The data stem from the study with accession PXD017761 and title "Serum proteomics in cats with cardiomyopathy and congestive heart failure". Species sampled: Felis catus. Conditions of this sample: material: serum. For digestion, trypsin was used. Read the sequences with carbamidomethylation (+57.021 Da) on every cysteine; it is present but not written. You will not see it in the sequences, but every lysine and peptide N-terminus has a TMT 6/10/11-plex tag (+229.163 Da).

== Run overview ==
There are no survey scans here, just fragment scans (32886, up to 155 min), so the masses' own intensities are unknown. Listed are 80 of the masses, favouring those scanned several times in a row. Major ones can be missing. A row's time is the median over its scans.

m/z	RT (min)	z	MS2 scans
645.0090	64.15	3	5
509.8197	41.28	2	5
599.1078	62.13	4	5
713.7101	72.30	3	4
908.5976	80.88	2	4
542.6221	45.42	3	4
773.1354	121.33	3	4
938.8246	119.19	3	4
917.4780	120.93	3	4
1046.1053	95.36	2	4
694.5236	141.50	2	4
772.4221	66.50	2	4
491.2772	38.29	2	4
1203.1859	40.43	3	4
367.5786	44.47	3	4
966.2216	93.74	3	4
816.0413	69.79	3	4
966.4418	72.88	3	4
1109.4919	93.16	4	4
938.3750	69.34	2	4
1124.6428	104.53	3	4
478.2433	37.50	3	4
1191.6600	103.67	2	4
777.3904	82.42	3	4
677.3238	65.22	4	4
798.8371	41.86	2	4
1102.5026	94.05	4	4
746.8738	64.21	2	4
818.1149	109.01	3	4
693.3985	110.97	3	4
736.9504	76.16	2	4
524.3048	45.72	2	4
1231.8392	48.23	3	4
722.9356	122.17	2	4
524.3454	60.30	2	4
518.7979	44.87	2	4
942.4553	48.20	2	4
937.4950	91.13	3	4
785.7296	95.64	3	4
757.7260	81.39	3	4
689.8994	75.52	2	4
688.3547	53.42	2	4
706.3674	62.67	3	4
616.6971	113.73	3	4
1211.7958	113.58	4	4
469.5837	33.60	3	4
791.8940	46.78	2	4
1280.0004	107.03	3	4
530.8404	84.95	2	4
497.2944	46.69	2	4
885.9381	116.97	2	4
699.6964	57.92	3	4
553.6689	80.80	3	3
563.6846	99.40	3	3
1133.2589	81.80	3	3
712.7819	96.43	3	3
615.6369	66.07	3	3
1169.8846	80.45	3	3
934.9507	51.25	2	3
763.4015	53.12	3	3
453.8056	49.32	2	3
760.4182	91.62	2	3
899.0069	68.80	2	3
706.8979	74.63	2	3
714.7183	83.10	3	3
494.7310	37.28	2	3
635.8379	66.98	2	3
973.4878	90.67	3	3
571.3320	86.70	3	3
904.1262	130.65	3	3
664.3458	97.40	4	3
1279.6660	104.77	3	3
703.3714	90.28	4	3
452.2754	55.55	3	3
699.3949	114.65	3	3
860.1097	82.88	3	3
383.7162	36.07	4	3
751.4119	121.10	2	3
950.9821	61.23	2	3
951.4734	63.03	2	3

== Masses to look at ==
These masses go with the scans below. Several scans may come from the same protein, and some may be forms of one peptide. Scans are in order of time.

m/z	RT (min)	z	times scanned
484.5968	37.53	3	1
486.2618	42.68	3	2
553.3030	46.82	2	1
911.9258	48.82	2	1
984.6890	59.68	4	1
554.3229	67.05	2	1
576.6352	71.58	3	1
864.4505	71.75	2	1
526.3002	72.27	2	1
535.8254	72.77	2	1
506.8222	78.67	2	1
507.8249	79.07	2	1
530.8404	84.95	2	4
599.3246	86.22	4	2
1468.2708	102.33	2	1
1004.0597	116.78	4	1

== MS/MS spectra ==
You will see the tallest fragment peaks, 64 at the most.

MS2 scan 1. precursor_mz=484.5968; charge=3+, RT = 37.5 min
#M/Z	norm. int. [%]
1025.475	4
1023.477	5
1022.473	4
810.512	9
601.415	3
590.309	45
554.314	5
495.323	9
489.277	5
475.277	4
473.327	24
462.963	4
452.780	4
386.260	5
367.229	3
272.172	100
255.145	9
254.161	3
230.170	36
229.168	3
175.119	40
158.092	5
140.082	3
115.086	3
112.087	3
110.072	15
Assignment: KCTESDPR via the M+1 peak, probability 65% / another sequence or form, probability 35%
From: Ig-like domain-containing protein (IGHM, A0ABI7Y0A9), if the peptide is right
Identified fragments: 272.172 is y2, 590.309 is b6++, 175.119 is y1, 230.170 is intact tag, 255.145 is y2-NH3, 489.277 is b4++, 158.092 is y1-NH3, 112.087 is immonium R-NH3, 254.161 is y2-H2O

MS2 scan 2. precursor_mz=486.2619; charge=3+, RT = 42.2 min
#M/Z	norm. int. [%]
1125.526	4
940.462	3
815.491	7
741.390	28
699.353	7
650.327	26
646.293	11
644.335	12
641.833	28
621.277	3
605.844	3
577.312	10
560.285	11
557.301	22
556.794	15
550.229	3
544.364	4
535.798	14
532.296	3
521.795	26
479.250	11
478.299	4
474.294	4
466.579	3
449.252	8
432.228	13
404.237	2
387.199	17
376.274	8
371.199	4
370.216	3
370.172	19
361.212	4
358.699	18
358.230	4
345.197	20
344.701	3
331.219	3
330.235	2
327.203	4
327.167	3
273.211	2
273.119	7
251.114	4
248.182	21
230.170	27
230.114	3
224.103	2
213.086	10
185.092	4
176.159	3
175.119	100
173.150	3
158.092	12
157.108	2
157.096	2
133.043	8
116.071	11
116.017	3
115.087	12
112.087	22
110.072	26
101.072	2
Assignment: DTNRPSGIPDR, probability 99%
From: Ig lambda variable (A0A291NHB7)
Identified fragments: 175.119 is y1, 641.833 is b10++, 741.390 is y7, 230.170 is intact tag, 557.301 is y5, 112.087 is immonium R-NH3, 345.197 is b1, 370.172 is y3-NH3, 358.699 is b4++, 387.199 is y3, 556.794 is y10++, 535.798 is b8++, 158.092 is y1-NH3, 644.335 is y6, 479.250 is b7++, 560.285 is b3, 213.086 is internal-PD, 449.252 is y8++, 273.119 is y2-NH3, 371.199 is y7++, 185.092 is internal-PS, 940.462 is b7-NH3, 532.296 is a3, 157.096 is internal-PS-CO, 157.108 is y1-H2O

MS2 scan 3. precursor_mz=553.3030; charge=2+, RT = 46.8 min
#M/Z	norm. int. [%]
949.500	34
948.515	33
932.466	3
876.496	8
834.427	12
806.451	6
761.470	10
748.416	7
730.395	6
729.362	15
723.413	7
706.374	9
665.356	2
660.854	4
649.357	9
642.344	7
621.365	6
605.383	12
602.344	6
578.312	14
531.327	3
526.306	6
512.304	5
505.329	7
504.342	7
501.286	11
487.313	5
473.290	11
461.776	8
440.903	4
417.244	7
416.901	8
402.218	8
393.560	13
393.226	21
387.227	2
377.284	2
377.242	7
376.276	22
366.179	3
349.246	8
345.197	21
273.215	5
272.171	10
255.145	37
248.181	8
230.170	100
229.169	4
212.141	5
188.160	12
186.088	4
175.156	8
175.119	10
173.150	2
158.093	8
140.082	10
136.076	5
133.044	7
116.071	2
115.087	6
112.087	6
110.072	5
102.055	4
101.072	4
Assignment: FSGGAGQPR, probability 99%
From: SMB domain-containing protein (VTN, A0ABI8A335)
Identified fragments: 230.170 is intact tag, 255.145 is y2-NH3, 729.362 is y8, 578.312 is b4, 834.427 is b7, 175.119 is y1, 272.171 is y2, 706.374 is b6, 649.357 is b5, 158.093 is y1-NH3, 349.246 is a1, 377.242 is b1, 642.344 is y7, 112.087 is immonium R-NH3, 186.088 is internal-GGA, 101.072 is immonium Q

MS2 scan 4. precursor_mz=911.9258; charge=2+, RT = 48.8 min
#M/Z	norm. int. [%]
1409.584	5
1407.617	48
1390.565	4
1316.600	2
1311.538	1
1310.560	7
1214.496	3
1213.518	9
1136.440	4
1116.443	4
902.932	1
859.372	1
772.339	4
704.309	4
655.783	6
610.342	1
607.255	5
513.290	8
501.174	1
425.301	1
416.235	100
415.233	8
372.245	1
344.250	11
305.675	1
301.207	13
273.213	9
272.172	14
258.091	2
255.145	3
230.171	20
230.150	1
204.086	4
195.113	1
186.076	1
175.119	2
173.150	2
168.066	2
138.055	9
Assignment: ADPPPPCSPCNEPR, probability 99%
From: a variant or close relative of IgA constant region (A0A291NGR1)
Identified fragments: 416.235 is b2, 1407.617 is y12, 230.171 is intact tag, 272.172 is y2, 301.207 is b1, 1213.518 is y10, 273.213 is a1, 513.290 is b3, 1310.560 is y11, 655.783 is y11++, 607.255 is y10++, 704.309 is y12++, 772.339 is y6, 1116.443 is y9, 255.145 is y2-NH3, 258.091 is internal-PC, 175.119 is y1, 501.174 is internal-PCNE, 859.372 is y7, 195.113 is internal-PP, 610.342 is b4

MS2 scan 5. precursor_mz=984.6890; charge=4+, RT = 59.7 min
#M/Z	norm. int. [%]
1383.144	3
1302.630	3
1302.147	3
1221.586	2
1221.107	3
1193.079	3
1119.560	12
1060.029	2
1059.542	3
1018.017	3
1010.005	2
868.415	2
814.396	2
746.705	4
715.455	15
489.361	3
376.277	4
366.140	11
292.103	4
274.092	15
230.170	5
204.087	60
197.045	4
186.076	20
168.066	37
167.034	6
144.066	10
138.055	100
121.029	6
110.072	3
Assignment: GENFSCTASHPELK plus an N-glycan near 1899 Da; its composition is open, taking the precursor as the M+2 isotope peak, probability 90%
From: IgA constant region (A0A291NGR1)
Identified fragments: 138.055 is ox HexNAc fragment, 204.087 is ox HexNAc, 168.066 is ox HexNAc-2H2O, 186.076 is ox HexNAc-H2O, 715.455 is y4, 1119.560 is Y1++, 366.140 is ox HexHexNAc, 144.066 is ox HexNAc fragment, 230.170 is intact tag, 746.705 is Y1+++, 376.277 is y1, 1221.107 is Y2++, 110.072 is immonium H, 1383.144 is Y4++, 1302.147 is Y3++, 1018.017 is Y0++, 489.361 is y2, 814.396 is Y2+++, 868.415 is Y3+++

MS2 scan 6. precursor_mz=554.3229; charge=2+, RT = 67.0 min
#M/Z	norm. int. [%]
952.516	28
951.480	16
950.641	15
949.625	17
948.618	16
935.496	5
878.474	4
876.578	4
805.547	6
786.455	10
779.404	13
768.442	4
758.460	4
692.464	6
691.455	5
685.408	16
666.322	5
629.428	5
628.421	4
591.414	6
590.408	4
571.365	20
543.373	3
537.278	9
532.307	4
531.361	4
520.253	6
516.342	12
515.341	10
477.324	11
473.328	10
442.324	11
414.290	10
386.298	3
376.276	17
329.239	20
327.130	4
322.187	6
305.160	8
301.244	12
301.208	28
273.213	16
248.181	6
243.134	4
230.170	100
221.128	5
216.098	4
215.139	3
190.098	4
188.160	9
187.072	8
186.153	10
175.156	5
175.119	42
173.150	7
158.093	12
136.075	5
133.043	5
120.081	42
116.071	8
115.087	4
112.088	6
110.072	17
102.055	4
Assignment: VLENTFR, probability 99%
From: IgA constant region (A0A291NGR1)
Identified fragments: 230.170 is intact tag, 120.081 is immonium F, 175.119 is y1, 329.239 is b1, 571.365 is b3, 685.408 is b4, 779.404 is y6, 158.093 is y1-NH3, 301.244 is a1, 442.324 is b2, 786.455 is b5, 537.278 is y4, 305.160 is y2-NH3, 112.088 is immonium R-NH3, 322.187 is y2, 520.253 is y4-NH3, 666.322 is y5, 768.442 is b5-H2O, 102.055 is immonium E, 758.460 is a5, 543.373 is a3

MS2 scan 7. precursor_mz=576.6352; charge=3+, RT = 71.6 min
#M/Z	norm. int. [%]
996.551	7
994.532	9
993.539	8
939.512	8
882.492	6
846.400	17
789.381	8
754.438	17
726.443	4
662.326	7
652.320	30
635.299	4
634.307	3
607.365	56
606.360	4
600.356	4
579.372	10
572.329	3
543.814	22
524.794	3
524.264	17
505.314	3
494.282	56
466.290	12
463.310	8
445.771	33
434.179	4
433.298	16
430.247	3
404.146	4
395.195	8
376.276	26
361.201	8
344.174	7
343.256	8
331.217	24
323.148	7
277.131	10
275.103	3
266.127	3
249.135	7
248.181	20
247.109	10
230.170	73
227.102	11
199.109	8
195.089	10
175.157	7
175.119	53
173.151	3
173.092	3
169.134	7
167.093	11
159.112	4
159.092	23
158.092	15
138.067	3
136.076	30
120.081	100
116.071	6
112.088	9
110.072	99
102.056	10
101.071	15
Assignment: TYLFQGHQYWR, probability 99%
From: SMB domain-containing protein (VTN, A0ABI8A335)
Identified fragments: 120.081 is immonium F, 110.072 is immonium H, 230.170 is intact tag, 494.282 is b2, 607.365 is b3, 175.119 is y1, 136.076 is immonium Y, 652.320 is y4, 331.217 is b1, 159.092 is immonium W, 754.438 is b4, 846.400 is y6, 524.264 is y3, 101.071 is immonium Q, 158.092 is y1-NH3, 466.290 is a2, 167.093 is internal-GH-CO, 195.089 is internal-GH, 579.372 is a3, 112.088 is immonium R-NH3, 361.201 is y2, 939.512 is b6, 789.381 is y5, 395.195 is y5++, 344.174 is y2-NH3, 323.148 is internal-QGH, 882.492 is b5, 726.443 is a4, 635.299 is y4-NH3, 266.127 is internal-HQ, 634.307 is y4-H2O

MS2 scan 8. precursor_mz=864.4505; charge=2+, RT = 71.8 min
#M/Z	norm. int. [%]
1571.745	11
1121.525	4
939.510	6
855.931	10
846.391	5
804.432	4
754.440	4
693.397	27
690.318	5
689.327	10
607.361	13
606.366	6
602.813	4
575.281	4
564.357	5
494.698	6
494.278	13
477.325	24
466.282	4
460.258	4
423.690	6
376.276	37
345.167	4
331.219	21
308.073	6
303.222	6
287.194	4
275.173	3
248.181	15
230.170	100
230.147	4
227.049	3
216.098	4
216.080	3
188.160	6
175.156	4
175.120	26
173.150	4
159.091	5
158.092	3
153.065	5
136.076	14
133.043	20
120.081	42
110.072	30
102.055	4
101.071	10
Same neutral mass as scan 7, in a different charge state and at about the same time. The peaks in common include that scan's b1, b2, b3, b4, b6, y1 and y6.
Assignment: TYLFQGHQYWR, probability 99%
From: SMB domain-containing protein (VTN, A0ABI8A335)
Identified fragments: 230.170 is intact tag, 120.081 is immonium F, 110.072 is immonium H, 175.120 is y1, 331.219 is b1, 136.076 is immonium Y, 607.361 is b3, 494.278 is b2, 101.071 is immonium Q, 855.931 is p-NH3++, 303.222 is a1, 939.510 is b6, 159.091 is immonium W, 846.391 is y6, 754.440 is b4, 1121.525 is y8, 466.282 is a2, 602.813 is b8++, 158.092 is y1-NH3

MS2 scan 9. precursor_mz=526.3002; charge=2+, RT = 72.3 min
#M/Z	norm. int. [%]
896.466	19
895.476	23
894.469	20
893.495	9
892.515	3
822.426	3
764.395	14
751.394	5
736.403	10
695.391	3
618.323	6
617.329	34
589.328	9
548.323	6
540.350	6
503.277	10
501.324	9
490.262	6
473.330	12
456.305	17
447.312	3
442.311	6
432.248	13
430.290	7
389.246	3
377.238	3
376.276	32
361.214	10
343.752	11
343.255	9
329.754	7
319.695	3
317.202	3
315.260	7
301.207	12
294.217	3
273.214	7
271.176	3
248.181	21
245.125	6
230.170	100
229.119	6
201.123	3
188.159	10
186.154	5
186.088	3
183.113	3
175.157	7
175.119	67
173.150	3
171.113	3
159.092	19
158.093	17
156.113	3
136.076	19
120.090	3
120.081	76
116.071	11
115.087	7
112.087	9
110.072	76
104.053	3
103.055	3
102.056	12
Assignment: AMANFLR, probability 98%
From: Peptidase M14 domain-containing protein (CPB2, A0ABI7ZPC8)
Identified fragments: 230.170 is intact tag, 120.081 is immonium F, 175.119 is y1, 617.329 is b4, 158.093 is y1-NH3, 764.395 is b5, 432.248 is b2, 301.207 is b1, 736.403 is a5, 112.087 is immonium R-NH3, 273.214 is a1, 751.394 is y6, 271.176 is y2-NH3, 104.053 is immonium M

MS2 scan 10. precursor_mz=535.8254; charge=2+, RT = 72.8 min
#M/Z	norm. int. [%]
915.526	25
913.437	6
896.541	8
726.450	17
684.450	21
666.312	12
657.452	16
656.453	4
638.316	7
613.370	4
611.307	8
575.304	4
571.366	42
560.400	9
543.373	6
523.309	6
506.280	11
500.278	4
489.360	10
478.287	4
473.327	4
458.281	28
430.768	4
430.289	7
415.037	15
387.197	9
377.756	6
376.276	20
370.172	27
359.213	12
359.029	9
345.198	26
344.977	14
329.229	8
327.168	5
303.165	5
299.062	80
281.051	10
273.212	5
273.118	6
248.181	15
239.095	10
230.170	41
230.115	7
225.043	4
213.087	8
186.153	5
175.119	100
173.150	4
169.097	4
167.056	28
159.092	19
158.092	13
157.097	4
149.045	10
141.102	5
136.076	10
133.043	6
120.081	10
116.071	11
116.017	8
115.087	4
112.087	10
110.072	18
Assignment: LDLLPDR, probability 70% / DLLLPDR, probability 15% / another sequence or form, probability 15%
The order of two neighbouring residues is in doubt.
From: Adenosine deaminase domain-containing protein (ADAL, A0ABI7ZCB9), if the peptide is right
Identified fragments, assuming the first: 175.119 is y1, 571.366 is b3, 230.170 is intact tag, 458.281 is b2, 370.172 is y3-NH3, 684.450 is b4, 158.092 is y1-NH3, 112.087 is immonium R-NH3, 387.197 is y3, 896.541 is b6, 430.289 is a2, 273.118 is y2-NH3, 543.373 is a3, 613.370 is y5, 500.278 is y4, 656.453 is a4

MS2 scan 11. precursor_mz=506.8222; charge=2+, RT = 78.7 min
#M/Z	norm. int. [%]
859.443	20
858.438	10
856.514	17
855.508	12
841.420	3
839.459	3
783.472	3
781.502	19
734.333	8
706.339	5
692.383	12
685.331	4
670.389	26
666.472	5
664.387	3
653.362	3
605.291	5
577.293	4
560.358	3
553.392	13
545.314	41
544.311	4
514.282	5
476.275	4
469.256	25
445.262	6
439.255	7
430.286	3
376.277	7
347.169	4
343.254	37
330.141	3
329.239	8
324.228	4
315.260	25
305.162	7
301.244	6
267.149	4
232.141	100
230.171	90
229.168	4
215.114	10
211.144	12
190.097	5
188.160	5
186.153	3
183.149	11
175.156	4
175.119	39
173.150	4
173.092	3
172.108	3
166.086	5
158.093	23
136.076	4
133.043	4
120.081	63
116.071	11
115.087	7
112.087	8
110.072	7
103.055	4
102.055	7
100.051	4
Assignment: no peptide assigned

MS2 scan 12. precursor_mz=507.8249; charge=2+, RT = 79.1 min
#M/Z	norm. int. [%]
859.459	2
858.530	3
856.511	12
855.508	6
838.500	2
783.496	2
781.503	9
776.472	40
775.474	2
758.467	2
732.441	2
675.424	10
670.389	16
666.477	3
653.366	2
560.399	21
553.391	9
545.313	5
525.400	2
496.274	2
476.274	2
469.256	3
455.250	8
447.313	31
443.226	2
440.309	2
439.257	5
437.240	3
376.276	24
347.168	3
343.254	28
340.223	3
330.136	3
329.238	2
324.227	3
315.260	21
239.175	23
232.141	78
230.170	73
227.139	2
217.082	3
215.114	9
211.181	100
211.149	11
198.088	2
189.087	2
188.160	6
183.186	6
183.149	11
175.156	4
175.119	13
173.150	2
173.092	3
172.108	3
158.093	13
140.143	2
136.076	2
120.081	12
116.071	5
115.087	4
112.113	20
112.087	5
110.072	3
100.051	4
Assignment: LPLVEGR via the M+2 peak, probability 35% / PLLVEGR via the M+2 peak, probability 20% / PLIVEGR via the M+2 peak, probability 20% / another sequence or form, probability 25%
Identified fragments, assuming the first: 232.141 is y2, 230.170 is intact tag, 343.254 is b1, 315.260 is a1, 670.389 is y6, 175.119 is y1, 158.093 is y1-NH3, 781.503 is b5, 215.114 is y2-NH3, 553.391 is b3, 112.087 is immonium R-NH3, 439.257 is internal-PLVE, 653.366 is y6-NH3, 440.309 is b2, 525.400 is a3, 443.226 is y4-NH3, 496.274 is internal-PLVEG

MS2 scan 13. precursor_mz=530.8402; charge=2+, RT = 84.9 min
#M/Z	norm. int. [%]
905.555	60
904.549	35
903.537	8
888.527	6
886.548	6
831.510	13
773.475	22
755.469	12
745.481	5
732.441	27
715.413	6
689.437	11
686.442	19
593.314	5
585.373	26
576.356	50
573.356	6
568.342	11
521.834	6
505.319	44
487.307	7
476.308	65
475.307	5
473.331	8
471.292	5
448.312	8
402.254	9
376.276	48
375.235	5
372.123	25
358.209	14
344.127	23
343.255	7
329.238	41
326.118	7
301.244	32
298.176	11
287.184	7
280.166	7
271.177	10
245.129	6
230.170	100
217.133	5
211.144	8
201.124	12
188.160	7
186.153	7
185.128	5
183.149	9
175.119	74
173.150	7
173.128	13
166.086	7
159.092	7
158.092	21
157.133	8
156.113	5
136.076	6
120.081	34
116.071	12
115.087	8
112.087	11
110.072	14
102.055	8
Assignment: VFPLSLR, probability 99%
From: IgA constant region (A0A291NGR1)
Identified fragments: 230.170 is intact tag, 175.119 is y1, 476.308 is b2, 329.238 is b1, 120.081 is immonium F, 301.244 is a1, 732.441 is y6, 585.373 is y5, 773.475 is b5, 158.092 is y1-NH3, 686.442 is b4, 358.209 is y3-NH3, 173.128 is internal-LS-CO, 201.124 is internal-LS, 755.469 is b5-H2O, 568.342 is y5-NH3, 298.176 is internal-PLS, 112.087 is immonium R-NH3, 271.177 is y2-NH3, 183.149 is internal-PL-CO, 448.312 is a2, 211.144 is internal-PL, 280.166 is internal-PLS-H2O, 573.356 is b3, 886.548 is b6, 715.413 is y6-NH3, 521.834 is p-H2O++, 245.129 is internal-FP, 217.133 is internal-FP-CO, 471.292 is y4-NH3, 745.481 is a5, 375.235 is y3

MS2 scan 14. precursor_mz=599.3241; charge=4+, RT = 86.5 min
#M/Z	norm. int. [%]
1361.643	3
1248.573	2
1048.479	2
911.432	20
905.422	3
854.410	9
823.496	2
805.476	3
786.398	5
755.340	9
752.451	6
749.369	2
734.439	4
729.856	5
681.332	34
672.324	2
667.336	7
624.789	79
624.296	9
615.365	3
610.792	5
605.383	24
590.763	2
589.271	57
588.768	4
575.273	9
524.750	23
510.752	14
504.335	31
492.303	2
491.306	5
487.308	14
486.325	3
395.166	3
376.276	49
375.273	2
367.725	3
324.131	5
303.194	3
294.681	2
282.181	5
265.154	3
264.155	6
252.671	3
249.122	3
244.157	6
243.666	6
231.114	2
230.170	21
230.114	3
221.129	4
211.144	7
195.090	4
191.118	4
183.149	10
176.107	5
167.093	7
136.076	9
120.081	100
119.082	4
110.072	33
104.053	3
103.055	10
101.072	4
Assignment: FSCMVGHEALPLAFTQK, probability 99%
From: IgA constant region (A0A291NGR1)
Identified fragments: 120.081 is immonium F, 624.789 is b9++, 589.271 is b8++, 376.276 is y1, 681.332 is b10++, 110.072 is immonium H, 504.335 is y2, 605.383 is y3, 524.750 is b7++, 230.170 is intact tag, 911.432 is b6, 487.308 is y2-NH3, 183.149 is internal-LP-CO, 854.410 is b5, 624.296 is b3, 755.340 is b4, 211.144 is internal-LP, 244.157 is y2-NH3++, 752.451 is y4, 324.131 is internal-GHE, 729.856 is b11++, 282.181 is internal-ALP, 786.398 is b12++, 734.439 is y4-H2O, 221.129 is internal-FT-CO, 101.072 is immonium Q, 249.122 is internal-FT, 104.053 is immonium M, 1361.643 is b10, 303.194 is y3++, 805.476 is y5-H2O, 486.325 is y2-H2O, 230.114 is internal-TQ, 252.671 is y2++, 367.725 is y4-H2O++, 395.166 is internal-GHEA, 294.681 is y3-NH3++, 672.324 is b10-H2O++, 231.114 is internal-MV, 1248.573 is b9

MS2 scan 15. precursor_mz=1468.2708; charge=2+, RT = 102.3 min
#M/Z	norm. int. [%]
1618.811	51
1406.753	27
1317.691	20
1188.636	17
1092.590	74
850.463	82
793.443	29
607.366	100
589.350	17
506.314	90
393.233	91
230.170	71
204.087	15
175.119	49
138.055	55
Assignment: YLTWGPLQEPDQSVPTFATTSVLR, probability 90%
From: IgA constant region (A0A291NGR1)
Identified fragments: 607.366 is b3, 393.233 is b1, 506.314 is b2, 850.463 is b5, 1092.590 is y10, 230.170 is intact tag, 1618.811 is y15, 175.119 is y1, 793.443 is b4, 1406.753 is y13, 1317.691 is b9, 589.350 is b3-H2O, 1188.636 is b8

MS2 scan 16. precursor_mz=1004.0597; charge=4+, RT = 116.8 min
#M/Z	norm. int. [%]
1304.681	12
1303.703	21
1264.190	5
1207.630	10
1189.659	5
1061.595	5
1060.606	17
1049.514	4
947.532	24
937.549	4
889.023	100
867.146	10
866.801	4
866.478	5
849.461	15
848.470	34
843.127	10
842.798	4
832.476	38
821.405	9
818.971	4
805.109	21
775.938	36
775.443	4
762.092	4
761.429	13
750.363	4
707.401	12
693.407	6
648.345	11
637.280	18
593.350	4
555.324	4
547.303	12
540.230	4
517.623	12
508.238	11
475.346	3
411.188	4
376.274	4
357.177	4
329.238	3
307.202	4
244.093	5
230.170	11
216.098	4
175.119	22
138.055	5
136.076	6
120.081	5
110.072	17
Assignment: VLENTFRPQVHLLPPPSEELALNELVSLTCLVR, probability 99%
From: IgA constant region (A0A291NGR1)
Identified fragments: 889.023 is b13++, 832.476 is b12++, 775.938 is b11++, 848.470 is y7, 947.532 is y8, 175.119 is y1, 805.109 is b19+++, 1303.703 is y11, 637.280 is internal-PPPSEE, 110.072 is immonium H, 1060.606 is y9, 761.429 is y6, 547.303 is y4, 707.401 is b10++, 517.623 is b11+++, 230.170 is intact tag, 648.345 is y5, 508.238 is internal-PPPSE, 843.127 is b20+++ M+1, 1189.659 is y10, 866.478 is b21+++, 120.081 is immonium F, 244.093 is internal-EN, 411.188 is internal-PPSE, 937.549 is b14++, 762.092 is b18+++, 842.798 is b20+++, 357.177 is internal-LEN, 540.230 is internal-PPSEE, 216.098 is internal-NT, 555.324 is b12+++, 329.238 is b1

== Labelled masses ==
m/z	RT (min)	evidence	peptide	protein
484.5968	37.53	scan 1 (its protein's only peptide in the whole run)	KCTESDPR via the M+1 peak (uncertain)	IGHM, if the peptide is right (rests on one peptide)
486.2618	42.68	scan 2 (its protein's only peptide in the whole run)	DTNRPSGIPDR	Ig lambda variable (A0A291NHB7) (rests on one peptide)
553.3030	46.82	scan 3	FSGGAGQPR	VTN
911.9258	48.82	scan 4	ADPPPPCSPCNEPR	a variant or close relative of IgA constant region (A0A291NGR1)
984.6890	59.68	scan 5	GENFSCTASHPELK carrying about 1899 Da of N-glycan of unsettled composition, taking the precursor as the M+2 isotope peak	IgA constant region (A0A291NGR1)
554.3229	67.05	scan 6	VLENTFR	IgA constant region (A0A291NGR1)
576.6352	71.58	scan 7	TYLFQGHQYWR	VTN
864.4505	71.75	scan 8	TYLFQGHQYWR	VTN
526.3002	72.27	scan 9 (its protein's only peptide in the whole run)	AMANFLR	CPB2 (rests on one peptide)
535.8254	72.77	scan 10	LDLLPDR (uncertain)	ADAL, if the peptide is right
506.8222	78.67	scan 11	no label	-
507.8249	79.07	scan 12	LPLVEGR via the M+2 peak (only a guess)	-
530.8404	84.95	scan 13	VFPLSLR	IgA constant region (A0A291NGR1)
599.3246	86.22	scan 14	FSCMVGHEALPLAFTQK	IgA constant region (A0A291NGR1)
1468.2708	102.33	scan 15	YLTWGPLQEPDQSVPTFATTSVLR	IgA constant region (A0A291NGR1)
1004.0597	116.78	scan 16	VLENTFRPQVHLLPPPSEELALNELVSLTCLVR	IgA constant region (A0A291NGR1)

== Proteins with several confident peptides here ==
- Scans 3, 7 and 8: 2 peptides of SMB domain-containing protein (VTN, A0ABI8A335). These scans cover residues 210-220 and 316-324 of its 468 residues.
- Scans 4, 5, 6, 13, 14, 15 and 16: 7 peptides of IgA constant region (A0A291NGR1) or of its close relatives.